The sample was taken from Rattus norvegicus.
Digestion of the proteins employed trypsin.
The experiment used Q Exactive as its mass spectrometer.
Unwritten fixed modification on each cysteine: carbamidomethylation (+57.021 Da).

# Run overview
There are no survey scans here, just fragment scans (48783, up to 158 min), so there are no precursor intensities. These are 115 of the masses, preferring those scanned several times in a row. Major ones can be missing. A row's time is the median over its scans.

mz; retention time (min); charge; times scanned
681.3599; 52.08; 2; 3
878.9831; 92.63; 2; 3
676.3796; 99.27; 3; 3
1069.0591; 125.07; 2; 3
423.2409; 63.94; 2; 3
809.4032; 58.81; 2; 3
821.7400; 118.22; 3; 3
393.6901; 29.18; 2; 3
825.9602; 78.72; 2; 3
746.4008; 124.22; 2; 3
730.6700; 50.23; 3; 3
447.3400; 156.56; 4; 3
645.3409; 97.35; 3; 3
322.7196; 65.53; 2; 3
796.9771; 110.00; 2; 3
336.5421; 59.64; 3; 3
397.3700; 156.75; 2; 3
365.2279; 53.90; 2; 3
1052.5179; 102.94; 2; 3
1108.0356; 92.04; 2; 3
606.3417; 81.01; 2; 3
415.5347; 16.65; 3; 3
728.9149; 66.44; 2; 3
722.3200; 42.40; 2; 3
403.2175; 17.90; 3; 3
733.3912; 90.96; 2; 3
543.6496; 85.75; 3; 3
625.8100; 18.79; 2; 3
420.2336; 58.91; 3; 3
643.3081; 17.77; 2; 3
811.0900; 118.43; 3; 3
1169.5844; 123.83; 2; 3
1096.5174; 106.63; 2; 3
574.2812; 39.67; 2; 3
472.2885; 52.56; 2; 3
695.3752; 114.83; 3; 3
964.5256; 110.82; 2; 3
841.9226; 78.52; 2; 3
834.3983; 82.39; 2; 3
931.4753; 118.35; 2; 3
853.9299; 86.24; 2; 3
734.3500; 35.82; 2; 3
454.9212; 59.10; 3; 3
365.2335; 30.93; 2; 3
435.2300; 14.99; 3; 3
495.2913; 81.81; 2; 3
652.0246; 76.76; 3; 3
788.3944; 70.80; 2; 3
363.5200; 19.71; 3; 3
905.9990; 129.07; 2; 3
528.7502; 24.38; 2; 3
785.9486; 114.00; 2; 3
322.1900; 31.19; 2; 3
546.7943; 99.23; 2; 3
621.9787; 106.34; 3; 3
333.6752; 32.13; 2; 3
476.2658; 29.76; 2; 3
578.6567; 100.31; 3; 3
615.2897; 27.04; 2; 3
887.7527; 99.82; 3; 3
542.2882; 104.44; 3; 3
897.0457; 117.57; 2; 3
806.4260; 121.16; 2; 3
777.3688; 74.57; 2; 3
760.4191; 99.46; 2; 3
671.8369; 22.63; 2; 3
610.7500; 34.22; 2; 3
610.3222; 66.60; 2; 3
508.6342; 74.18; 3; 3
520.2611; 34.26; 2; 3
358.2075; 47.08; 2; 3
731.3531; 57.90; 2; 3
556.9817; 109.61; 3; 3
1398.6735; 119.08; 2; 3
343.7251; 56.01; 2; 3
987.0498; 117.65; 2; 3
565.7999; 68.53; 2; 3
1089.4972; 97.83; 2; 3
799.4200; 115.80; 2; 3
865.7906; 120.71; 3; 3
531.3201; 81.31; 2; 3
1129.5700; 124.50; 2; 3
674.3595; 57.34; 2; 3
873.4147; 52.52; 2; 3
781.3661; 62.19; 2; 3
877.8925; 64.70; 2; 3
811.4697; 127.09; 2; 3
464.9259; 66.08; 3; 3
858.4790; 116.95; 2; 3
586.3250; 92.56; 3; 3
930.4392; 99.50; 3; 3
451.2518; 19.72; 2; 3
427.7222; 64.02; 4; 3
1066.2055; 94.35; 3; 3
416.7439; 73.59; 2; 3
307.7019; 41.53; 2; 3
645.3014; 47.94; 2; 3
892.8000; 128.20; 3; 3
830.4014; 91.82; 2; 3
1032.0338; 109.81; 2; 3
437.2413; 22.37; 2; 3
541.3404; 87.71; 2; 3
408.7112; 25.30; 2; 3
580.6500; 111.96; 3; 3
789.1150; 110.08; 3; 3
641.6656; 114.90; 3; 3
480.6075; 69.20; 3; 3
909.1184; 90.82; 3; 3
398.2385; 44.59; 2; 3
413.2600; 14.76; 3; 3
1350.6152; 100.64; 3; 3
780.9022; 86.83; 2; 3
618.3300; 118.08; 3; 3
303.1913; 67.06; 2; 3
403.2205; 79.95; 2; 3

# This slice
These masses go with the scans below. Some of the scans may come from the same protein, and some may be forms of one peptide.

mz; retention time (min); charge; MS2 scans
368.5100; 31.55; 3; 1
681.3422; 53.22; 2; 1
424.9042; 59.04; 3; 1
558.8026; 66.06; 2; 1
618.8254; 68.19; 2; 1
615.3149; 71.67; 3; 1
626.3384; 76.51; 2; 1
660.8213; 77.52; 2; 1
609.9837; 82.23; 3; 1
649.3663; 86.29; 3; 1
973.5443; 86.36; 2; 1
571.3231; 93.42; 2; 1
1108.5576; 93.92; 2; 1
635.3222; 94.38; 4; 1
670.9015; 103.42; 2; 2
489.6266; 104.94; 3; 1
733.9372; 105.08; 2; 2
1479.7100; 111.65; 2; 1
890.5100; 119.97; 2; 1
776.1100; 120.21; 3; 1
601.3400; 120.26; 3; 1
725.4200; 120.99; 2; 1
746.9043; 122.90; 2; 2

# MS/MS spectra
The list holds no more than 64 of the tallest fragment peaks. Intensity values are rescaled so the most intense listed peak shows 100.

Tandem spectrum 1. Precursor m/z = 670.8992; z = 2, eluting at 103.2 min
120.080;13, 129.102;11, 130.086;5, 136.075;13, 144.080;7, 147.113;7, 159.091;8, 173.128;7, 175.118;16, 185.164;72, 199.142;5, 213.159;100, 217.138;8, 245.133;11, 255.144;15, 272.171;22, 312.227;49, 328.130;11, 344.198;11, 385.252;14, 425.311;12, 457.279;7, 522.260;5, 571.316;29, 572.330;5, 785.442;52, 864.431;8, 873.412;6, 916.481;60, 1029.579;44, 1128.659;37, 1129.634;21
Plausible peptides:
1. IVVLMLTGEIPR | 0.99
Source protein: Collagen alpha-3(VI) chain (Col6a3, A0A8I6AHL9)
Identified fragments:
120.080;13 [unknown], 129.102;11 [unknown], 130.086;5 [unknown], 136.075;13 [unknown], 144.080;7 [unknown], 147.113;7 [unknown], 159.091;8 [unknown], 173.128;7 [unknown], 175.118;16 [y1], 185.164;72 [a2], 199.142;5 [int(VV)], 213.159;100 [b2], 217.138;8 [int(LM-CO)], 245.133;11 [int(LM)], 255.144;15 [y2-NH3], 272.171;22 [y2], 312.227;49 [b3], 328.130;11 [unknown], 344.198;11 [int(VLM)], 385.252;14 [y3], 425.311;12 [b4], 457.279;7 [int(VLML)], 522.260;5 [unknown], 571.316;29 [y5], 572.330;5 [unknown], 785.442;52 [y7], 864.431;8 [unknown], 873.412;6 [unknown], 916.481;60 [y8], 1029.579;44 [y9], 1128.659;37 [y10], 1129.634;21 [unknown]

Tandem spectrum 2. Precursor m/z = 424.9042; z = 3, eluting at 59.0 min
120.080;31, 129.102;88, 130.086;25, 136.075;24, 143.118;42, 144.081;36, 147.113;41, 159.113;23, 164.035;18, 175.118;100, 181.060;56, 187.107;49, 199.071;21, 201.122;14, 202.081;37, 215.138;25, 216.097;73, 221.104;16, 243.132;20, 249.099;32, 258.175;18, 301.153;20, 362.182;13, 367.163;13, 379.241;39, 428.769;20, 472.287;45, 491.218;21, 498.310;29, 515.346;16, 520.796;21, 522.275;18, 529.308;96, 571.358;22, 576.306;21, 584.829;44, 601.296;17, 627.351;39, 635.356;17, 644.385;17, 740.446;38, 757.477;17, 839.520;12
Plausible peptides:
1. SQNSVLEAIRR | 0.99
Source protein: Collagen alpha-3(VI) chain (Col6a3, A0A8I6AHL9)
Identified fragments:
120.080;31 [unknown], 129.102;88 [unknown], 130.086;25 [unknown], 136.075;24 [unknown], 143.118;42 [unknown], 144.081;36 [unknown], 147.113;41 [unknown], 159.113;23 [int(SV-CO)], 164.035;18 [unknown], 175.118;100 [y1], 181.060;56 [unknown], 187.107;49 [int(SV)], 199.071;21 [b2-NH3], 201.122;14 [unknown], 202.081;37 [int(NS)], 215.138;25 [int(LE-CO)], 216.097;73 [b2], 221.104;16 [unknown], 243.132;20 [int(LE)], 249.099;32 [unknown], 258.175;18 [y4^2+], 301.153;20 [int(NSV)], 362.182;13 [unknown], 367.163;13 [unknown], 379.241;39 [y6^2+], 428.769;20 [y7^2+], 472.287;45 [y8^2+], 491.218;21 [unknown], 498.310;29 [y4-NH3], 515.346;16 [y4], 520.796;21 [y9-NH3^2+], 522.275;18 [unknown], 529.308;96 [y9^2+], 571.358;22 [unknown], 576.306;21 [unknown], 584.829;44 [y10-NH3^2+], 601.296;17 [unknown], 627.351;39 [y5-NH3], 635.356;17 [unknown], 644.385;17 [y5], 740.446;38 [y6-NH3], 757.477;17 [y6], 839.520;12 [y7-NH3]

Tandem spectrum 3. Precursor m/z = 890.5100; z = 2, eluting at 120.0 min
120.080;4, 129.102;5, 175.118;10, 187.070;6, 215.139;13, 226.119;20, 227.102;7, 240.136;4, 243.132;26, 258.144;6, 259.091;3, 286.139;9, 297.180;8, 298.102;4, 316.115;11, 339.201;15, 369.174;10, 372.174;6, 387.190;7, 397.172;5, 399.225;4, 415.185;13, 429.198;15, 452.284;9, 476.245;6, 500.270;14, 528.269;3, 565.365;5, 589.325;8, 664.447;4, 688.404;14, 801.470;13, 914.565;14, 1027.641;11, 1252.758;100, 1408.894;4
Plausible peptides:
1. IEEGVPQLLIVLTAER | 0.99
Source protein: Collagen alpha-3(VI) chain (Col6a3, A0A8I6AHL9)
Identified fragments:
120.080;4 [unknown], 129.102;5 [unknown], 175.118;10 [y1], 187.070;6 [int(EG)], 215.139;13 [a2], 226.119;20 [int(PQ)], 227.102;7 [unknown], 240.136;4 [unknown], 243.132;26 [b2], 258.144;6 [unknown], 259.091;3 [int(EE)], 286.139;9 [int(EGV)], 297.180;8 [unknown], 298.102;4 [int(EEG-H2O)], 316.115;11 [int(EEG)], 339.201;15 [int(PQL)], 369.174;10 [unknown], 372.174;6 [b3], 387.190;7 [unknown], 397.172;5 [unknown], 399.225;4 [unknown], 415.185;13 [unknown], 429.198;15 [b4], 452.284;9 [int(PQLL)], 476.245;6 [y4], 500.270;14 [a5], 528.269;3 [b5], 565.365;5 [int(PQLLI)], 589.325;8 [y5], 664.447;4 [unknown], 688.404;14 [y6], 801.470;13 [y7], 914.565;14 [y8], 1027.641;11 [y9], 1252.758;100 [y11], 1408.894;4 [unknown]

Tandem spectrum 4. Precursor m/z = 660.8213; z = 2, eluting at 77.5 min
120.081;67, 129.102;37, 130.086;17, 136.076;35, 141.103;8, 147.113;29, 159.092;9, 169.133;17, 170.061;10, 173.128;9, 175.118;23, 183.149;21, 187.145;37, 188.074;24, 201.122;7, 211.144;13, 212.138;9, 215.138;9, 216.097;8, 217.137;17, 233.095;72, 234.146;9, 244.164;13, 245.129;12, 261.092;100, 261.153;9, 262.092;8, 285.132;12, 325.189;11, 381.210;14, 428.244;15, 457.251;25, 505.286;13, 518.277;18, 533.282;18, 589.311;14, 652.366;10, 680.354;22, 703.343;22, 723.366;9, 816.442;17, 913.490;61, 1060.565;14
Plausible peptides:
1. MEFPLNAHFSK | 0.99
Source protein: Collagen alpha-3(VI) chain (Col6a3, A0A8I6AHL9)
Identified fragments:
120.081;67 [immonium F], 129.102;37 [y1-H2O], 130.086;17 [y1-NH3], 136.076;35 [unknown], 141.103;8 [unknown], 147.113;29 [y1], 159.092;9 [unknown], 169.133;17 [unknown], 170.061;10 [unknown], 173.128;9 [unknown], 175.118;23 [unknown], 183.149;21 [int(PL-CO)], 187.145;37 [unknown], 188.074;24 [unknown], 201.122;7 [unknown], 211.144;13 [int(PL)], 212.138;9 [unknown], 215.138;9 [unknown], 216.097;8 [unknown], 217.137;17 [unknown], 233.095;72 [a2], 234.146;9 [y2], 244.164;13 [unknown], 245.129;12 [int(FP)], 261.092;100 [b2], 261.153;9 [unknown], 262.092;8 [unknown], 285.132;12 [unknown], 325.189;11 [int(PLN)], 381.210;14 [y3], 428.244;15 [unknown], 457.251;25 [y8^2+], 505.286;13 [unknown], 518.277;18 [y4], 533.282;18 [int(PLNAH)], 589.311;14 [y5], 652.366;10 [unknown], 680.354;22 [int(PLNAHF)], 703.343;22 [unknown], 723.366;9 [unknown], 816.442;17 [y7], 913.490;61 [y8], 1060.565;14 [y9]

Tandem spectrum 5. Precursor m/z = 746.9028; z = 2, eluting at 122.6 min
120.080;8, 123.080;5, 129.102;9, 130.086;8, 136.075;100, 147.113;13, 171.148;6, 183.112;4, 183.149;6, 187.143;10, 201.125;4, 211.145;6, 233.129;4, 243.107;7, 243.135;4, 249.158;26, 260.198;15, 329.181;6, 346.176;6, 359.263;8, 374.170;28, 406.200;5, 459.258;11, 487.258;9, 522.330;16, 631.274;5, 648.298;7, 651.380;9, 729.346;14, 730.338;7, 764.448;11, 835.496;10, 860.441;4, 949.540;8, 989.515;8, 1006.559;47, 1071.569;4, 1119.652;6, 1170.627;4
Plausible peptides:
1. [Gln->pyro-Glu]-QVYIGNALEYVLK | 0.99
Source protein: Collagen alpha-3(VI) chain (Col6a3, A0A8I6AHL9)
Identified fragments:
120.080;8 [unknown], 123.080;5 [unknown], 129.102;9 [y1-H2O], 130.086;8 [y1-NH3], 136.075;100 [immonium Y], 147.113;13 [y1], 171.148;6 [unknown], 183.112;4 [a2], 183.149;6 [unknown], 187.143;10 [unknown], 201.125;4 [unknown], 211.145;6 [unknown], 233.129;4 [unknown], 243.107;7 [unknown], 243.135;4 [int(LE)], 249.158;26 [unknown], 260.198;15 [y2], 329.181;6 [unknown], 346.176;6 [a3], 359.263;8 [y3], 374.170;28 [b3], 406.200;5 [int(LEY)], 459.258;11 [a4], 487.258;9 [b4], 522.330;16 [y4], 631.274;5 [unknown], 648.298;7 [unknown], 651.380;9 [y5], 729.346;14 [b7], 730.338;7 [unknown], 764.448;11 [y6], 835.496;10 [y7], 860.441;4 [unknown], 949.540;8 [y8], 989.515;8 [y9-NH3], 1006.559;47 [y9], 1071.569;4 [unknown], 1119.652;6 [y10], 1170.627;4 [unknown]

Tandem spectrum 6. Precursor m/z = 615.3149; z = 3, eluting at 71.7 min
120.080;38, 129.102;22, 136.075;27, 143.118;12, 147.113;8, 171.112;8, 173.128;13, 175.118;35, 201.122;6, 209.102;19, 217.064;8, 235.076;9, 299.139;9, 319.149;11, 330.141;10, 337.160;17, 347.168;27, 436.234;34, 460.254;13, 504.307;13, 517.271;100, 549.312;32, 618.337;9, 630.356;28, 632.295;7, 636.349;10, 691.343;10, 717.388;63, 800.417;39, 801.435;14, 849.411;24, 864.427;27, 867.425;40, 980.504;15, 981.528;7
Plausible peptides:
1. HAQVISSSGIM[Oxidation]SLGIGDR | 0.99
Source protein: Collagen alpha-3(VI) chain (Col6a3, A0A8I6AHL9)
Identified fragments:
120.080;38 [unknown], 129.102;22 [unknown], 136.075;27 [unknown], 143.118;12 [int(GI-CO)], 147.113;8 [unknown], 171.112;8 [int(GI)], 173.128;13 [int(IS-CO)], 175.118;35 [y1], 201.122;6 [int(IS)], 209.102;19 [b2], 217.064;8 [int(M[Oxidation]S-H2O)], 235.076;9 [int(M[Oxidation]S)], 299.139;9 [unknown], 319.149;11 [b3-H2O], 330.141;10 [y3-NH3], 337.160;17 [b3], 347.168;27 [y3], 436.234;34 [b4], 460.254;13 [y4], 504.307;13 [unknown], 517.271;100 [y5], 549.312;32 [b5], 618.337;9 [b6-H2O], 630.356;28 [y6], 632.295;7 [unknown], 636.349;10 [b6], 691.343;10 [unknown], 717.388;63 [y7], 800.417;39 [unknown], 801.435;14 [unknown], 849.411;24 [b9-H2O], 864.427;27 [y8], 867.425;40 [b9], 980.504;15 [b10], 981.528;7 [unknown]

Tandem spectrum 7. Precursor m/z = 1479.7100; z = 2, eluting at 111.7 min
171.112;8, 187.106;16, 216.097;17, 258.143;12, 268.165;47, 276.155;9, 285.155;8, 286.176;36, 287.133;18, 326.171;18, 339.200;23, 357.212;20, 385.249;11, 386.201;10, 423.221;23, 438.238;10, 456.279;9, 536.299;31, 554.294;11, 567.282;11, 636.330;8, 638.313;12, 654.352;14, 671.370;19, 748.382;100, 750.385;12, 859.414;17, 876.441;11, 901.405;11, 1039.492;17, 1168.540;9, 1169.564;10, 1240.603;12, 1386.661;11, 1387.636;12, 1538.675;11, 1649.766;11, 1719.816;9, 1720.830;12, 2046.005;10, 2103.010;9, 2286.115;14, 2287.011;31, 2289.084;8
Plausible peptides:
1. VSVVANTPSGPVEAFDFAEYQPDLFEK selected as M+2 | 0.60
2. VSVVAN[Deamidated]TPSGPVEAFDFAEYQPDLFEK selected as M+1 | 0.35
The 1 Da shift has two readings: isotope or deamidation.
Source protein: Collagen alpha-3(VI) chain (Col6a3, A0A8I6AHL9)
Identified fragments under the best match:
171.112;8 [int(VA)], 187.106;16 [b2], 216.097;17 [int(NT)], 258.143;12 [y2-H2O], 268.165;47 [b3-H2O], 276.155;9 [y2], 285.155;8 [int(VAN)], 286.176;36 [b3], 287.133;18 [int(ANT)], 326.171;18 [int(PVE)], 339.200;23 [unknown], 357.212;20 [int(SVVA)], 385.249;11 [b4], 386.201;10 [int(VANT)], 423.221;23 [y3], 438.238;10 [unknown], 456.279;9 [b5], 536.299;31 [y4], 554.294;11 [unknown], 567.282;11 [unknown], 636.330;8 [unknown], 638.313;12 [unknown], 654.352;14 [b7-NH3], 671.370;19 [b7], 748.382;100 [y6], 750.385;12 [unknown], 859.414;17 [y7-NH3], 876.441;11 [y7], 901.405;11 [unknown], 1039.492;17 [y8], 1168.540;9 [y9], 1169.564;10 [unknown], 1240.603;12 [unknown], 1386.661;11 [y11], 1387.636;12 [unknown], 1538.675;11 [unknown], 1649.766;11 [unknown], 1719.816;9 [y14], 1720.830;12 [y14 M+1], 2046.005;10 [unknown], 2103.010;9 [unknown], 2286.115;14 [unknown], 2287.011;31 [unknown], 2289.084;8 [b22-NH3]

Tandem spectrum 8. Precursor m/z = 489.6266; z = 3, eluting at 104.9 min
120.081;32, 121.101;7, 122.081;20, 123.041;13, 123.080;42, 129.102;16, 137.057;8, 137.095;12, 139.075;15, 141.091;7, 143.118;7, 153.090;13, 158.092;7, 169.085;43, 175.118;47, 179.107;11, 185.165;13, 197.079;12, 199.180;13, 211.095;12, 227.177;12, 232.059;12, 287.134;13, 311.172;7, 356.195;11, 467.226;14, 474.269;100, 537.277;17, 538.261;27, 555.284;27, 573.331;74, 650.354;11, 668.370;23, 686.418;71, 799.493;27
Plausible peptides:
1. QAGVQALILVGLER | 0.99
Source protein: Collagen alpha-3(VI) chain (Col6a3, A0A8I6AHL9)
Identified fragments:
120.081;32 [unknown], 121.101;7 [unknown], 122.081;20 [unknown], 123.041;13 [unknown], 123.080;42 [unknown], 129.102;16 [unknown], 137.057;8 [unknown], 137.095;12 [unknown], 139.075;15 [unknown], 141.091;7 [unknown], 143.118;7 [unknown], 153.090;13 [unknown], 158.092;7 [y1-NH3], 169.085;43 [unknown], 175.118;47 [y1], 179.107;11 [unknown], 185.165;13 [unknown], 197.079;12 [unknown], 199.180;13 [unknown], 211.095;12 [unknown], 227.177;12 [unknown], 232.059;12 [unknown], 287.134;13 [y2-NH3], 311.172;7 [unknown], 356.195;11 [b4], 467.226;14 [b5-NH3], 474.269;100 [y4], 537.277;17 [b6-H2O], 538.261;27 [b6-NH3], 555.284;27 [b6], 573.331;74 [y5], 650.354;11 [b7-H2O], 668.370;23 [b7], 686.418;71 [y6], 799.493;27 [y7]

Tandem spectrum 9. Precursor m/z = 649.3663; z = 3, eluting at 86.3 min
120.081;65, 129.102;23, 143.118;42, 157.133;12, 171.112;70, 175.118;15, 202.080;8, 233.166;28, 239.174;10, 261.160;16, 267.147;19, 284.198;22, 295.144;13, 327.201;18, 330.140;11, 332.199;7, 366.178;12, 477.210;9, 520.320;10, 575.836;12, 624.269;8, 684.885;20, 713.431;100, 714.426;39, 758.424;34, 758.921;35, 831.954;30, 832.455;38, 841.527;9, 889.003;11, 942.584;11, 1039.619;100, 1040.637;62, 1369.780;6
Plausible peptides:
1. VAIFFSNQPTKPSLQLR | 0.99
Source protein: Collagen alpha-3(VI) chain (Col6a3, A0A8I6AHL9)
Identified fragments:
120.081;65 [immonium F], 129.102;23 [unknown], 143.118;42 [a2], 157.133;12 [unknown], 171.112;70 [b2], 175.118;15 [y1], 202.080;8 [unknown], 233.166;28 [int(IF-CO)], 239.174;10 [unknown], 261.160;16 [int(IF)], 267.147;19 [unknown], 284.198;22 [b3], 295.144;13 [int(FF)], 327.201;18 [int(PTK)], 330.140;11 [int(SNQ)], 332.199;7 [int(AIF)], 366.178;12 [unknown], 477.210;9 [int(FSNQ)], 520.320;10 [y9^2+], 575.836;12 [y10-NH3^2+], 624.269;8 [unknown], 684.885;20 [y12^2+], 713.431;100 [y6], 714.426;39 [unknown], 758.424;34 [y13^2+], 758.921;35 [y13^2+ M+1], 831.954;30 [y14^2+], 832.455;38 [y14^2+ M+1], 841.527;9 [y7], 889.003;11 [unknown], 942.584;11 [y8], 1039.619;100 [y9], 1040.637;62 [unknown], 1369.780;6 [unknown]

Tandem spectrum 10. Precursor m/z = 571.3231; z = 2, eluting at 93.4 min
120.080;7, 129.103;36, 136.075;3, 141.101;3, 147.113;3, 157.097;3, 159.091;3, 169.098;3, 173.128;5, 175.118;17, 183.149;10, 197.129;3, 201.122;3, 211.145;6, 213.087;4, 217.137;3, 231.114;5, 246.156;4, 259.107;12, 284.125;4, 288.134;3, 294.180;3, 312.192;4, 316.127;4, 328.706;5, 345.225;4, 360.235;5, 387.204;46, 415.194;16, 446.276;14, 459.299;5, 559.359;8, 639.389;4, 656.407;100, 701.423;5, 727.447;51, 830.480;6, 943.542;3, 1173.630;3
Plausible peptides:
1. [Gln->pyro-Glu]-QFGVAPLTVAR | 0.99
Source protein: Collagen alpha-3(VI) chain (Col6a3, A0A8I6AHL9)
Identified fragments:
120.080;7 [immonium F], 129.103;36 [int(GV-CO)], 136.075;3 [unknown], 141.101;3 [int(AP-CO)], 147.113;3 [unknown], 157.097;3 [int(GV)], 159.091;3 [unknown], 169.098;3 [int(AP)], 173.128;5 [int(TV-CO)], 175.118;17 [y1], 183.149;10 [int(PL-CO)], 197.129;3 [unknown], 201.122;3 [int(TV)], 211.145;6 [int(PL)], 213.087;4 [unknown], 217.137;3 [unknown], 231.114;5 [a2], 246.156;4 [y2], 259.107;12 [b2], 284.125;4 [unknown], 288.134;3 [a3], 294.180;3 [int(PLT-H2O)], 312.192;4 [int(PLT)], 316.127;4 [b3], 328.706;5 [y6^2+], 345.225;4 [y3], 360.235;5 [unknown], 387.204;46 [a4], 415.194;16 [b4], 446.276;14 [y4], 459.299;5 [unknown], 559.359;8 [y5], 639.389;4 [y6-NH3], 656.407;100 [y6], 701.423;5 [unknown], 727.447;51 [y7], 830.480;6 [unknown], 943.542;3 [unknown], 1173.630;3 [unknown]

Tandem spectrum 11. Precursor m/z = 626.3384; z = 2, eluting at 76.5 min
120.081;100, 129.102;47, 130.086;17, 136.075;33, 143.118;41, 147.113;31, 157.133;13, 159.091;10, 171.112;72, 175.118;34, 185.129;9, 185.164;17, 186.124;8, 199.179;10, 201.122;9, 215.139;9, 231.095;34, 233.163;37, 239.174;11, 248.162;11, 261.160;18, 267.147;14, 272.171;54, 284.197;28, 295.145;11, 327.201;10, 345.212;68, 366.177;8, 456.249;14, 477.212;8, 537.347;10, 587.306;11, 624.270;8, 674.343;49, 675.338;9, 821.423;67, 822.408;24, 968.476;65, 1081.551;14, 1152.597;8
Against scan 9, the neutral mass is about 694.41 Da lighter. Shared peaks include scan 9's b2 and b3. Moved by the same mass: that scan's y7 to 147.113 (y1 here), y8 to 248.162 (y2 here), y9 to 345.212 (y3 here).
Plausible peptides:
1. VAIFFSNQPTK | 0.99
Source protein: Collagen alpha-3(VI) chain (Col6a3, A0A8I6AHL9)
Identified fragments:
120.081;100 [immonium F], 129.102;47 [y1-H2O], 130.086;17 [y1-NH3], 136.075;33 [unknown], 143.118;41 [a2], 147.113;31 [y1], 157.133;13 [int(AI-CO)], 159.091;10 [unknown], 171.112;72 [b2], 175.118;34 [unknown], 185.129;9 [int(AI)], 185.164;17 [unknown], 186.124;8 [unknown], 199.179;10 [unknown], 201.122;9 [unknown], 215.139;9 [unknown], 231.095;34 [unknown], 233.163;37 [int(IF-CO)], 239.174;11 [unknown], 248.162;11 [y2], 261.160;18 [int(IF)], 267.147;14 [int(FF-CO)], 272.171;54 [unknown], 284.197;28 [b3], 295.145;11 [int(FF)], 327.201;10 [y3-H2O], 345.212;68 [y3], 366.177;8 [unknown], 456.249;14 [y4-NH3], 477.212;8 [unknown], 537.347;10 [unknown], 587.306;11 [y5], 624.270;8 [unknown], 674.343;49 [y6], 675.338;9 [unknown], 821.423;67 [y7], 822.408;24 [unknown], 968.476;65 [y8], 1081.551;14 [y9], 1152.597;8 [y10]

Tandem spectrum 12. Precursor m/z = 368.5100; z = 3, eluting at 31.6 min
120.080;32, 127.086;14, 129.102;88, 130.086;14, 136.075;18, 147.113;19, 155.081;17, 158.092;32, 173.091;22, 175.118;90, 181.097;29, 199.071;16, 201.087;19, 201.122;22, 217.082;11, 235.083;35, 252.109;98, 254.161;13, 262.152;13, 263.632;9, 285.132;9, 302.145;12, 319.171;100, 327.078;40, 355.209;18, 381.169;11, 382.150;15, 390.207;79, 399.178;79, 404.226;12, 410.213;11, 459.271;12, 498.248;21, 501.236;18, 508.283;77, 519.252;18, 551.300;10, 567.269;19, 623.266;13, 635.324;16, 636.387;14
Plausible peptides:
1. NHFVSEAGSR | 0.99
Source protein: Collagen alpha-3(VI) chain (Col6a3, A0A8I6AHL9)
Identified fragments:
120.080;32 [immonium F], 127.086;14 [unknown], 129.102;88 [unknown], 130.086;14 [unknown], 136.075;18 [unknown], 147.113;19 [unknown], 155.081;17 [unknown], 158.092;32 [y1-NH3], 173.091;22 [int(EA-CO)], 175.118;90 [y1], 181.097;29 [unknown], 199.071;16 [int(SE-H2O)], 201.087;19 [int(EA)], 201.122;22 [unknown], 217.082;11 [int(SE)], 235.083;35 [b2-NH3], 252.109;98 [b2], 254.161;13 [unknown], 262.152;13 [y2], 263.632;9 [unknown], 285.132;9 [int(HF)], 302.145;12 [y3-NH3], 319.171;100 [y3], 327.078;40 [unknown], 355.209;18 [unknown], 381.169;11 [b3-H2O], 382.150;15 [b3-NH3], 390.207;79 [y4], 399.178;79 [b3], 404.226;12 [unknown], 410.213;11 [unknown], 459.271;12 [unknown], 498.248;21 [b4], 501.236;18 [y5-H2O], 508.283;77 [unknown], 519.252;18 [y5], 551.300;10 [unknown], 567.269;19 [b5-H2O], 623.266;13 [unknown], 635.324;16 [unknown], 636.387;14 [unknown]

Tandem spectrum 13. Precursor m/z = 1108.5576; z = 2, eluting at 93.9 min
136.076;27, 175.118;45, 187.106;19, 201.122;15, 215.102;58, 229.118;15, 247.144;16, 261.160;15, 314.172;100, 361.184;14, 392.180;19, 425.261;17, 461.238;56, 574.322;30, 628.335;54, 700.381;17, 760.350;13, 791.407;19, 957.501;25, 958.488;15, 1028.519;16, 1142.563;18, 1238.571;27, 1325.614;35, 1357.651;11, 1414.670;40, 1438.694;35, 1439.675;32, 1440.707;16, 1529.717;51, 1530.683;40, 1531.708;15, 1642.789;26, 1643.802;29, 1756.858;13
Plausible peptides:
1. DVVFLIDGSQNAGAEFQHIR | 0.99
Source protein: Collagen alpha-3(VI) chain (Col6a3, A0A8I6AHL9)
Identified fragments:
136.076;27 [unknown], 175.118;45 [y1], 187.106;19 [a2], 201.122;15 [int(ID-CO)], 215.102;58 [b2], 229.118;15 [int(ID)], 247.144;16 [int(VF)], 261.160;15 [int(FL)], 314.172;100 [b3], 361.184;14 [unknown], 392.180;19 [unknown], 425.261;17 [y3], 461.238;56 [b4], 574.322;30 [b5], 628.335;54 [unknown], 700.381;17 [y5], 760.350;13 [unknown], 791.407;19 [unknown], 957.501;25 [y8], 958.488;15 [unknown], 1028.519;16 [y9], 1142.563;18 [y10], 1238.571;27 [unknown], 1325.614;35 [unknown], 1357.651;11 [y12], 1414.670;40 [y13], 1438.694;35 [unknown], 1439.675;32 [unknown], 1440.707;16 [unknown], 1529.717;51 [y14], 1530.683;40 [unknown], 1531.708;15 [unknown], 1642.789;26 [y15], 1643.802;29 [y15 M+1], 1756.858;13 [unknown]

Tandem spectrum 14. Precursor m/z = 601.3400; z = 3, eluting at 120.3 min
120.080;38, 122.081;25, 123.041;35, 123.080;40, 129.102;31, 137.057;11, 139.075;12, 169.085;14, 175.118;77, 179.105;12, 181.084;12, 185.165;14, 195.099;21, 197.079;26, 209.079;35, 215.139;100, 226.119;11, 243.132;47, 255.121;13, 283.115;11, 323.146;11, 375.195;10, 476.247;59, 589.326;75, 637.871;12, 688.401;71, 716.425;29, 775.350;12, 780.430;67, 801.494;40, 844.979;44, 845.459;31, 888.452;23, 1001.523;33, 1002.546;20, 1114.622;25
Relative to scan 3, the neutral mass is about 21.99 Da heavier. The peaks in common include scan 3's b2, y1, y4, y5 and y6.
Plausible peptides:
1. IEEGVPQLLIVLTAER and a sodium ion in place of a proton (+21.982 Da), position not fixed by the fragments | 0.90
Source protein: Collagen alpha-3(VI) chain (Col6a3, A0A8I6AHL9)
Identified fragments:
120.080;38 [unknown], 122.081;25 [unknown], 123.041;35 [unknown], 123.080;40 [unknown], 129.102;31 [unknown], 137.057;11 [unknown], 139.075;12 [unknown], 169.085;14 [unknown], 175.118;77 [y1], 179.105;12 [unknown], 181.084;12 [unknown], 185.165;14 [unknown], 195.099;21 [unknown], 197.079;26 [unknown], 209.079;35 [unknown], 215.139;100 [a2], 226.119;11 [int(PQ)], 243.132;47 [b2], 255.121;13 [unknown], 283.115;11 [unknown], 323.146;11 [unknown], 375.195;10 [y3], 476.247;59 [y4], 589.326;75 [y5], 637.871;12 [unknown], 688.401;71 [y6], 716.425;29 [unknown], 775.350;12 [b7], 780.430;67 [y14^2+], 801.494;40 [y7], 844.979;44 [y15^2+], 845.459;31 [unknown], 888.452;23 [b8], 1001.523;33 [b9], 1002.546;20 [unknown], 1114.622;25 [b10]

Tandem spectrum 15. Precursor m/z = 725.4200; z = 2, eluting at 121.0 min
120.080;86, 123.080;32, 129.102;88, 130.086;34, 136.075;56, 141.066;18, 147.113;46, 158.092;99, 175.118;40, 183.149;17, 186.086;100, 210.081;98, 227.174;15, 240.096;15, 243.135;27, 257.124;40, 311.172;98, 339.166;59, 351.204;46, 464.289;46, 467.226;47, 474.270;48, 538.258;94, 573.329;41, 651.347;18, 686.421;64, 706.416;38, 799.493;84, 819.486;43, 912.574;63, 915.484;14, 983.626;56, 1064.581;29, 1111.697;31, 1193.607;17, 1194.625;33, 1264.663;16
Against scan 8, this peptide measures about 17.03 Da lighter. Shared peaks include scan 8's y1, y4, y5, y6 and y7. Moved by the same mass: scan 8's b4 to 339.166, b6 to 538.258, b7 to 651.347.
Plausible peptides:
1. [Gln->pyro-Glu]-QAGVQALILVGLER | 0.99
Source protein: Collagen alpha-3(VI) chain (Col6a3, A0A8I6AHL9)
Identified fragments:
120.080;86 [unknown], 123.080;32 [unknown], 129.102;88 [unknown], 130.086;34 [unknown], 136.075;56 [unknown], 141.066;18 [unknown], 147.113;46 [unknown], 158.092;99 [y1-NH3], 175.118;40 [y1], 183.149;17 [unknown], 186.086;100 [unknown], 210.081;98 [unknown], 227.174;15 [int(LI)], 240.096;15 [b3], 243.135;27 [int(LE)], 257.124;40 [unknown], 311.172;98 [a4], 339.166;59 [b4], 351.204;46 [unknown], 464.289;46 [unknown], 467.226;47 [b5], 474.270;48 [y4], 538.258;94 [b6], 573.329;41 [y5], 651.347;18 [b7], 686.421;64 [y6], 706.416;38 [unknown], 799.493;84 [y7], 819.486;43 [unknown], 912.574;63 [y8], 915.484;14 [unknown], 983.626;56 [y9], 1064.581;29 [unknown], 1111.697;31 [y10], 1193.607;17 [unknown], 1194.625;33 [unknown], 1264.663;16 [unknown]

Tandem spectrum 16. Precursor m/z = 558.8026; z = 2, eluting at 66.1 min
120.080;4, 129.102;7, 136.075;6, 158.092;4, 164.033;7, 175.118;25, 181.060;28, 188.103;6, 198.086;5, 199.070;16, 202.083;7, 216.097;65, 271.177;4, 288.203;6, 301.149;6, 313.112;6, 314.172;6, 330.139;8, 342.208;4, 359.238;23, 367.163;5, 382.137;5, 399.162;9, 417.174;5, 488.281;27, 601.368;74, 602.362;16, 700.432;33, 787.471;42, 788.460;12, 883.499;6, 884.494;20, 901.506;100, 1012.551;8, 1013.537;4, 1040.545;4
Compared with scan 2, the neutral mass is about 156.10 Da lighter. The peaks in common include that scan's b2 and y1. Moved by the same mass: that scan's y4 to 359.238 (y3 here), y5 to 488.281 (y4 here), y6 to 601.368 (y5 here).
Plausible peptides:
1. SQNSVLEAIR | 0.99
Source protein: Collagen alpha-3(VI) chain (Col6a3, A0A8I6AHL9)
Identified fragments:
120.080;4 [unknown], 129.102;7 [unknown], 136.075;6 [unknown], 158.092;4 [y1-NH3], 164.033;7 [unknown], 175.118;25 [y1], 181.060;28 [unknown], 188.103;6 [a2], 198.086;5 [b2-H2O], 199.070;16 [b2-NH3], 202.083;7 [int(NS)], 216.097;65 [b2], 271.177;4 [y2-NH3], 288.203;6 [y2], 301.149;6 [int(NSV)], 313.112;6 [b3-NH3], 314.172;6 [int(LEA)], 330.139;8 [b3], 342.208;4 [y3-NH3], 359.238;23 [y3], 367.163;5 [unknown], 382.137;5 [unknown], 399.162;9 [b4-H2O], 417.174;5 [b4], 488.281;27 [y4], 601.368;74 [y5], 602.362;16 [unknown], 700.432;33 [y6], 787.471;42 [y7], 788.460;12 [unknown], 883.499;6 [y8-H2O], 884.494;20 [unknown], 901.506;100 [y8], 1012.551;8 [unknown], 1013.537;4 [unknown], 1040.545;4 [unknown]

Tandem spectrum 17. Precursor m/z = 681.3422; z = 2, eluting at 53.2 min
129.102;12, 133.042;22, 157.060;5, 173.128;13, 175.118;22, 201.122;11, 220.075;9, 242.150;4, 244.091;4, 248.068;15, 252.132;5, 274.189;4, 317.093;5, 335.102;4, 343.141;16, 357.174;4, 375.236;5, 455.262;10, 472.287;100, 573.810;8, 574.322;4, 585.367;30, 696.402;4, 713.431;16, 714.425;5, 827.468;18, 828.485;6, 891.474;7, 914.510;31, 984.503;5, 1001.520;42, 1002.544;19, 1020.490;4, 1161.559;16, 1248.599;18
Plausible peptides:
1. ISCSSNQLPTVR | 0.99
Source protein: Collagen alpha-3(VI) chain (Col6a3, A0A8I6AHL9)
Identified fragments:
129.102;12 [unknown], 133.042;22 [immonium C(cam)], 157.060;5 [unknown], 173.128;13 [a2], 175.118;22 [y1], 201.122;11 [b2], 220.075;9 [int(SC-CO)], 242.150;4 [int(QL)], 244.091;4 [unknown], 248.068;15 [int(SC)], 252.132;5 [unknown], 274.189;4 [y2], 317.093;5 [int(SCS-H2O)], 335.102;4 [int(SCS)], 343.141;16 [b3-H2O], 357.174;4 [unknown], 375.236;5 [y3], 455.262;10 [y4-NH3], 472.287;100 [y4], 573.810;8 [unknown], 574.322;4 [unknown], 585.367;30 [y5], 696.402;4 [y6-NH3], 713.431;16 [y6], 714.425;5 [unknown], 827.468;18 [y7], 828.485;6 [unknown], 891.474;7 [unknown], 914.510;31 [y8], 984.503;5 [y9-NH3], 1001.520;42 [y9], 1002.544;19 [unknown], 1020.490;4 [unknown], 1161.559;16 [y10], 1248.599;18 [y11]

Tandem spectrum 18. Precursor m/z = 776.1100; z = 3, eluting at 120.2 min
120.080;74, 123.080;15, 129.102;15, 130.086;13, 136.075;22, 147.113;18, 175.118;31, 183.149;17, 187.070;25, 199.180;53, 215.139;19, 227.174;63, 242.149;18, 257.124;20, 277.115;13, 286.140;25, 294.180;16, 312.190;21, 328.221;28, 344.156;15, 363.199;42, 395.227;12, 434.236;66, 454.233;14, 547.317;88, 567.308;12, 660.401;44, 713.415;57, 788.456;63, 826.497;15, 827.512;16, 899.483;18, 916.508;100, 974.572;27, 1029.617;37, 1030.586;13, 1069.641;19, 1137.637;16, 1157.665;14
Plausible peptides:
1. LLTPITTLTSQQIQQILASTR | 0.90
Source protein: Collagen alpha-3(VI) chain (Col6a3, A0A8I6AHL9)
Identified fragments:
120.080;74 [unknown], 123.080;15 [unknown], 129.102;15 [unknown], 130.086;13 [unknown], 136.075;22 [unknown], 147.113;18 [unknown], 175.118;31 [y1], 183.149;17 [unknown], 187.070;25 [unknown], 199.180;53 [a2], 215.139;19 [int(LT)], 227.174;63 [b2], 242.149;18 [int(QI)], 257.124;20 [int(QQ)], 277.115;13 [unknown], 286.140;25 [unknown], 294.180;16 [int(LTP-H2O)], 312.190;21 [int(LTP)], 328.221;28 [b3], 344.156;15 [int(SQQ)], 363.199;42 [y3], 395.227;12 [unknown], 434.236;66 [y4], 454.233;14 [unknown], 547.317;88 [y5], 567.308;12 [unknown], 660.401;44 [y6], 713.415;57 [unknown], 788.456;63 [y7], 826.497;15 [unknown], 827.512;16 [unknown], 899.483;18 [y8-NH3], 916.508;100 [y8], 974.572;27 [unknown], 1029.617;37 [y9], 1030.586;13 [unknown], 1069.641;19 [unknown], 1137.637;16 [unknown], 1157.665;14 [y10]

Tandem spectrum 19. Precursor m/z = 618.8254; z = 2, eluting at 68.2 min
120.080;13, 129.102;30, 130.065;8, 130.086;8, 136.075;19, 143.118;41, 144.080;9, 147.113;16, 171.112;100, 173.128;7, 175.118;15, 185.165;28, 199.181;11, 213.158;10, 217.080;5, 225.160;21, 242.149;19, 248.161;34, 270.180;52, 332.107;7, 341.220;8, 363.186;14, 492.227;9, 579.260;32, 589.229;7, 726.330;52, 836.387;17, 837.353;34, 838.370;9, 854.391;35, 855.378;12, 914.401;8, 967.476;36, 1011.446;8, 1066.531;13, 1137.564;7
Plausible peptides:
1. VAVIQFSEDTK | 0.99
Source protein: Collagen alpha-3(VI) chain (Col6a3, A0A8I6AHL9)
Identified fragments:
120.080;13 [immonium F], 129.102;30 [y1-H2O], 130.065;8 [unknown], 130.086;8 [y1-NH3], 136.075;19 [unknown], 143.118;41 [a2], 144.080;9 [unknown], 147.113;16 [y1], 171.112;100 [b2], 173.128;7 [unknown], 175.118;15 [unknown], 185.165;28 [int(VI-CO)], 199.181;11 [unknown], 213.158;10 [int(VI)], 217.080;5 [int(SE)], 225.160;21 [unknown], 242.149;19 [int(IQ)], 248.161;34 [y2], 270.180;52 [b3], 332.107;7 [int(SED)], 341.220;8 [unknown], 363.186;14 [y3], 492.227;9 [y4], 579.260;32 [y5], 589.229;7 [unknown], 726.330;52 [y6], 836.387;17 [y7-H2O], 837.353;34 [y7-NH3], 838.370;9 [unknown], 854.391;35 [y7], 855.378;12 [unknown], 914.401;8 [unknown], 967.476;36 [y8], 1011.446;8 [unknown], 1066.531;13 [y9], 1137.564;7 [y10]

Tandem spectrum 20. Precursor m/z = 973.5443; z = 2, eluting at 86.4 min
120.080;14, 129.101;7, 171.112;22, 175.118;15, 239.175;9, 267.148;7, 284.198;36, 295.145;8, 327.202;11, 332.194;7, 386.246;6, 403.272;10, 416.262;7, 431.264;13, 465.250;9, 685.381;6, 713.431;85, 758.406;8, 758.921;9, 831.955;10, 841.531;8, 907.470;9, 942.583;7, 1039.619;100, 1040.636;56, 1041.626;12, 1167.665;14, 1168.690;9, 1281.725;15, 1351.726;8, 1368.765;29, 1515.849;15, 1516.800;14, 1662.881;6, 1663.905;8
The same neutral mass as scan 9, in a different charge state and at about the same time. Recurring here: that scan's b3, y1, y6, y7, y8, y9, y13^2+ and y14^2+.
Plausible peptides:
1. VAIFFSNQPTKPSLQLR | 0.99
Source protein: Collagen alpha-3(VI) chain (Col6a3, A0A8I6AHL9)
Identified fragments:
120.080;14 [immonium F], 129.101;7 [unknown], 171.112;22 [b2], 175.118;15 [y1], 239.175;9 [unknown], 267.148;7 [int(FF-CO)], 284.198;36 [b3], 295.145;8 [int(FF)], 327.202;11 [int(PTK)], 332.194;7 [unknown], 386.246;6 [unknown], 403.272;10 [a4], 416.262;7 [y3], 431.264;13 [b4], 465.250;9 [unknown], 685.381;6 [unknown], 713.431;85 [y6], 758.406;8 [y13^2+], 758.921;9 [unknown], 831.955;10 [y14^2+], 841.531;8 [y7], 907.470;9 [b8], 942.583;7 [y8], 1039.619;100 [y9], 1040.636;56 [unknown], 1041.626;12 [unknown], 1167.665;14 [y10], 1168.690;9 [unknown], 1281.725;15 [y11], 1351.726;8 [y12-NH3], 1368.765;29 [y12], 1515.849;15 [y13], 1516.800;14 [unknown], 1662.881;6 [y14], 1663.905;8 [unknown]

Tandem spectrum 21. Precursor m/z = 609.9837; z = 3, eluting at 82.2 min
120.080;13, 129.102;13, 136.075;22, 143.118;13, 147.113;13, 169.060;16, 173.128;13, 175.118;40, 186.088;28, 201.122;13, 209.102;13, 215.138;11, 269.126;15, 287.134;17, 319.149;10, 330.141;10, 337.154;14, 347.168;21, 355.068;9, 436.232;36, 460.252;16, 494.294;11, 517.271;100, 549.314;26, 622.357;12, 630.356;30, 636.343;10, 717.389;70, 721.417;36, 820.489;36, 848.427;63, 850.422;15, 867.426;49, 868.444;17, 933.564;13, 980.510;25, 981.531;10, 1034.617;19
Against scan 6, the neutral mass is about 15.99 Da lighter. Recurring here: that scan's b9, b10, y1, y3, y4, y5, y6 and y7. Shifted by that mass: scan 6's y8 to 848.427.
Plausible peptides:
1. HAQVISSSGIMSLGIGDR | 0.99
Source protein: Collagen alpha-3(VI) chain (Col6a3, A0A8I6AHL9)
Identified fragments:
120.080;13 [unknown], 129.102;13 [unknown], 136.075;22 [unknown], 143.118;13 [unknown], 147.113;13 [unknown], 169.060;16 [unknown], 173.128;13 [int(IS-CO)], 175.118;40 [y1], 186.088;28 [unknown], 201.122;13 [int(IS)], 209.102;13 [b2], 215.138;11 [unknown], 269.126;15 [unknown], 287.134;17 [unknown], 319.149;10 [b3-H2O], 330.141;10 [y3-NH3], 337.154;14 [unknown], 347.168;21 [y3], 355.068;9 [unknown], 436.232;36 [b4], 460.252;16 [y4], 494.294;11 [unknown], 517.271;100 [y5], 549.314;26 [b5], 622.357;12 [unknown], 630.356;30 [y6], 636.343;10 [b6], 717.389;70 [y7], 721.417;36 [unknown], 820.489;36 [unknown], 848.427;63 [y8], 850.422;15 [unknown], 867.426;49 [b9], 868.444;17 [unknown], 933.564;13 [unknown], 980.510;25 [b10], 981.531;10 [unknown], 1034.617;19 [unknown]
Probable second peptide in the scan: GQTLVVQFTVK (2+), giving y1 147.113, b2 186.088, b3 287.134, y4 494.294, y5 622.357, y7 820.489, y9 1034.617

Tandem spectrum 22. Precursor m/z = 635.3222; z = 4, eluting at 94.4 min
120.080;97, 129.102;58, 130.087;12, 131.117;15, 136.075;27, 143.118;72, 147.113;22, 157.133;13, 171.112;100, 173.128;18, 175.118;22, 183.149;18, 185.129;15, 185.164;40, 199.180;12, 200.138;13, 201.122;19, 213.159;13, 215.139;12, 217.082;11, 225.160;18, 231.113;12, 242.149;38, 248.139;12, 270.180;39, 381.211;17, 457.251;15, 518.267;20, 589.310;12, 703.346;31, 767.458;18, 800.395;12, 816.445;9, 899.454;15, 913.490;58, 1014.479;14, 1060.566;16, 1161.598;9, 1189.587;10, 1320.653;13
Compared with scan 4, the neutral mass is about 1217.63 Da heavier. The peaks in common include scan 4's y1, y3, y4, y5, y7, y8, y8^2+ and y9.
Plausible peptides:
1. VAVIQFSEDTKMEFPLNAHFSK | 0.99
Source protein: Collagen alpha-3(VI) chain (Col6a3, A0A8I6AHL9)
Identified fragments:
120.080;97 [immonium F], 129.102;58 [y1-H2O], 130.087;12 [y1-NH3], 131.117;15 [unknown], 136.075;27 [unknown], 143.118;72 [a2], 147.113;22 [y1], 157.133;13 [unknown], 171.112;100 [b2], 173.128;18 [unknown], 175.118;22 [unknown], 183.149;18 [unknown], 185.129;15 [unknown], 185.164;40 [int(VI-CO)], 199.180;12 [unknown], 200.138;13 [unknown], 201.122;19 [unknown], 213.159;13 [int(VI)], 215.139;12 [unknown], 217.082;11 [int(SE)], 225.160;18 [unknown], 231.113;12 [unknown], 242.149;38 [int(IQ)], 248.139;12 [unknown], 270.180;39 [b3], 381.211;17 [y3], 457.251;15 [y8^2+], 518.267;20 [y4], 589.310;12 [y5], 703.346;31 [y6], 767.458;18 [unknown], 800.395;12 [unknown], 816.445;9 [y7], 899.454;15 [unknown], 913.490;58 [y8], 1014.479;14 [y17^2+], 1060.566;16 [y9], 1161.598;9 [unknown], 1189.587;10 [y10], 1320.653;13 [y11]

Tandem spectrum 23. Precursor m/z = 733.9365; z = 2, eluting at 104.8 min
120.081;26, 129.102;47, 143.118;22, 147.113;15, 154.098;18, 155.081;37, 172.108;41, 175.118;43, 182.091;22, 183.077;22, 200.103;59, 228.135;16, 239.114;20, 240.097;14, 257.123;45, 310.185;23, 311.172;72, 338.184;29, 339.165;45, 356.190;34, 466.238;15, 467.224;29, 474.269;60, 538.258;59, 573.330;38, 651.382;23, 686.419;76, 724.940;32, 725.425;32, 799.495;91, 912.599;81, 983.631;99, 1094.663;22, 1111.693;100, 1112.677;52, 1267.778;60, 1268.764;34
The same neutral mass as scan 8, in a different charge state and at about the same time. Shared peaks include scan 8's b4, y1, y4, y5, y6 and y7.
Plausible peptides:
1. QAGVQALILVGLER | 0.99
Source protein: Collagen alpha-3(VI) chain (Col6a3, A0A8I6AHL9)
Identified fragments:
120.081;26 [unknown], 129.102;47 [unknown], 143.118;22 [unknown], 147.113;15 [unknown], 154.098;18 [unknown], 155.081;37 [unknown], 172.108;41 [a2], 175.118;43 [y1], 182.091;22 [b2-H2O], 183.077;22 [b2-NH3], 200.103;59 [b2], 228.135;16 [int(VQ)], 239.114;20 [b3-H2O], 240.097;14 [b3-NH3], 257.123;45 [b3], 310.185;23 [unknown], 311.172;72 [unknown], 338.184;29 [b4-H2O], 339.165;45 [b4-NH3], 356.190;34 [b4], 466.238;15 [b5-H2O], 467.224;29 [b5-NH3], 474.269;60 [y4], 538.258;59 [b6-NH3], 573.330;38 [y5], 651.382;23 [unknown], 686.419;76 [y6], 724.940;32 [parent-H2O^2+], 725.425;32 [parent-NH3^2+], 799.495;91 [y7], 912.599;81 [y8], 983.631;99 [y9], 1094.663;22 [y10-NH3], 1111.693;100 [y10], 1112.677;52 [unknown], 1267.778;60 [y12], 1268.764;34 [unknown]

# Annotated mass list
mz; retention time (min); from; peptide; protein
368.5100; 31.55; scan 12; NHFVSEAGSR; Col6a3
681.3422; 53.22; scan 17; ISCSSNQLPTVR; Col6a3
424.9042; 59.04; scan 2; SQNSVLEAIRR; Col6a3
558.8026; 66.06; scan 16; SQNSVLEAIR; Col6a3
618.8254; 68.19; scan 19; VAVIQFSEDTK; Col6a3
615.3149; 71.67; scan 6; HAQVISSSGIM[Oxidation]SLGIGDR; Col6a3
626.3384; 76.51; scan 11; VAIFFSNQPTK; Col6a3
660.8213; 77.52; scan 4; MEFPLNAHFSK; Col6a3
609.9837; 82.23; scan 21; HAQVISSSGIMSLGIGDR; Col6a3
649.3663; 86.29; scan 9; VAIFFSNQPTKPSLQLR; Col6a3
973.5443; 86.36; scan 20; VAIFFSNQPTKPSLQLR; Col6a3
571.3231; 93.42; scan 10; [Gln->pyro-Glu]-QFGVAPLTVAR; Col6a3
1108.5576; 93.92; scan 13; DVVFLIDGSQNAGAEFQHIR; Col6a3
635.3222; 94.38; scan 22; VAVIQFSEDTKMEFPLNAHFSK; Col6a3
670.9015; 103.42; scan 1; IVVLMLTGEIPR; Col6a3
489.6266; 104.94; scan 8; QAGVQALILVGLER; Col6a3
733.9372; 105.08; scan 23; QAGVQALILVGLER; Col6a3
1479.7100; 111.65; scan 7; VSVVANTPSGPVEAFDFAEYQPDLFEK selected as M+2 (uncertain); Col6a3
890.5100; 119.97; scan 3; IEEGVPQLLIVLTAER; Col6a3
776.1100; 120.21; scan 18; LLTPITTLTSQQIQQILASTR; Col6a3
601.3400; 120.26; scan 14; IEEGVPQLLIVLTAER with a sodium ion in place of a proton (+21.982 Da); the site is not settled; Col6a3
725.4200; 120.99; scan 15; [Gln->pyro-Glu]-QAGVQALILVGLER; Col6a3
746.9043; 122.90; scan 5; [Gln->pyro-Glu]-QVYIGNALEYVLK; Col6a3

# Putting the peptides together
- Scans 1, 2, 3, 4, 5, 6, 7, 8, 9, 10, 11, 12, 13, 14, 15, 16, 17, 18, 19, 20, 21, 22 and 23: 18 peptides of Collagen alpha-3(VI) chain (Col6a3, A0A8I6AHL9). These scans cover residues 1126-1141, 1231-1250, 1269-1290, 1307-1319, 1359-1369, 1402-1422, 1493-1503, 1557-1574, 1726-1735, 1872-1910, 1968-1981, 2508-2524 and 2735-2746 of its 3316 residues.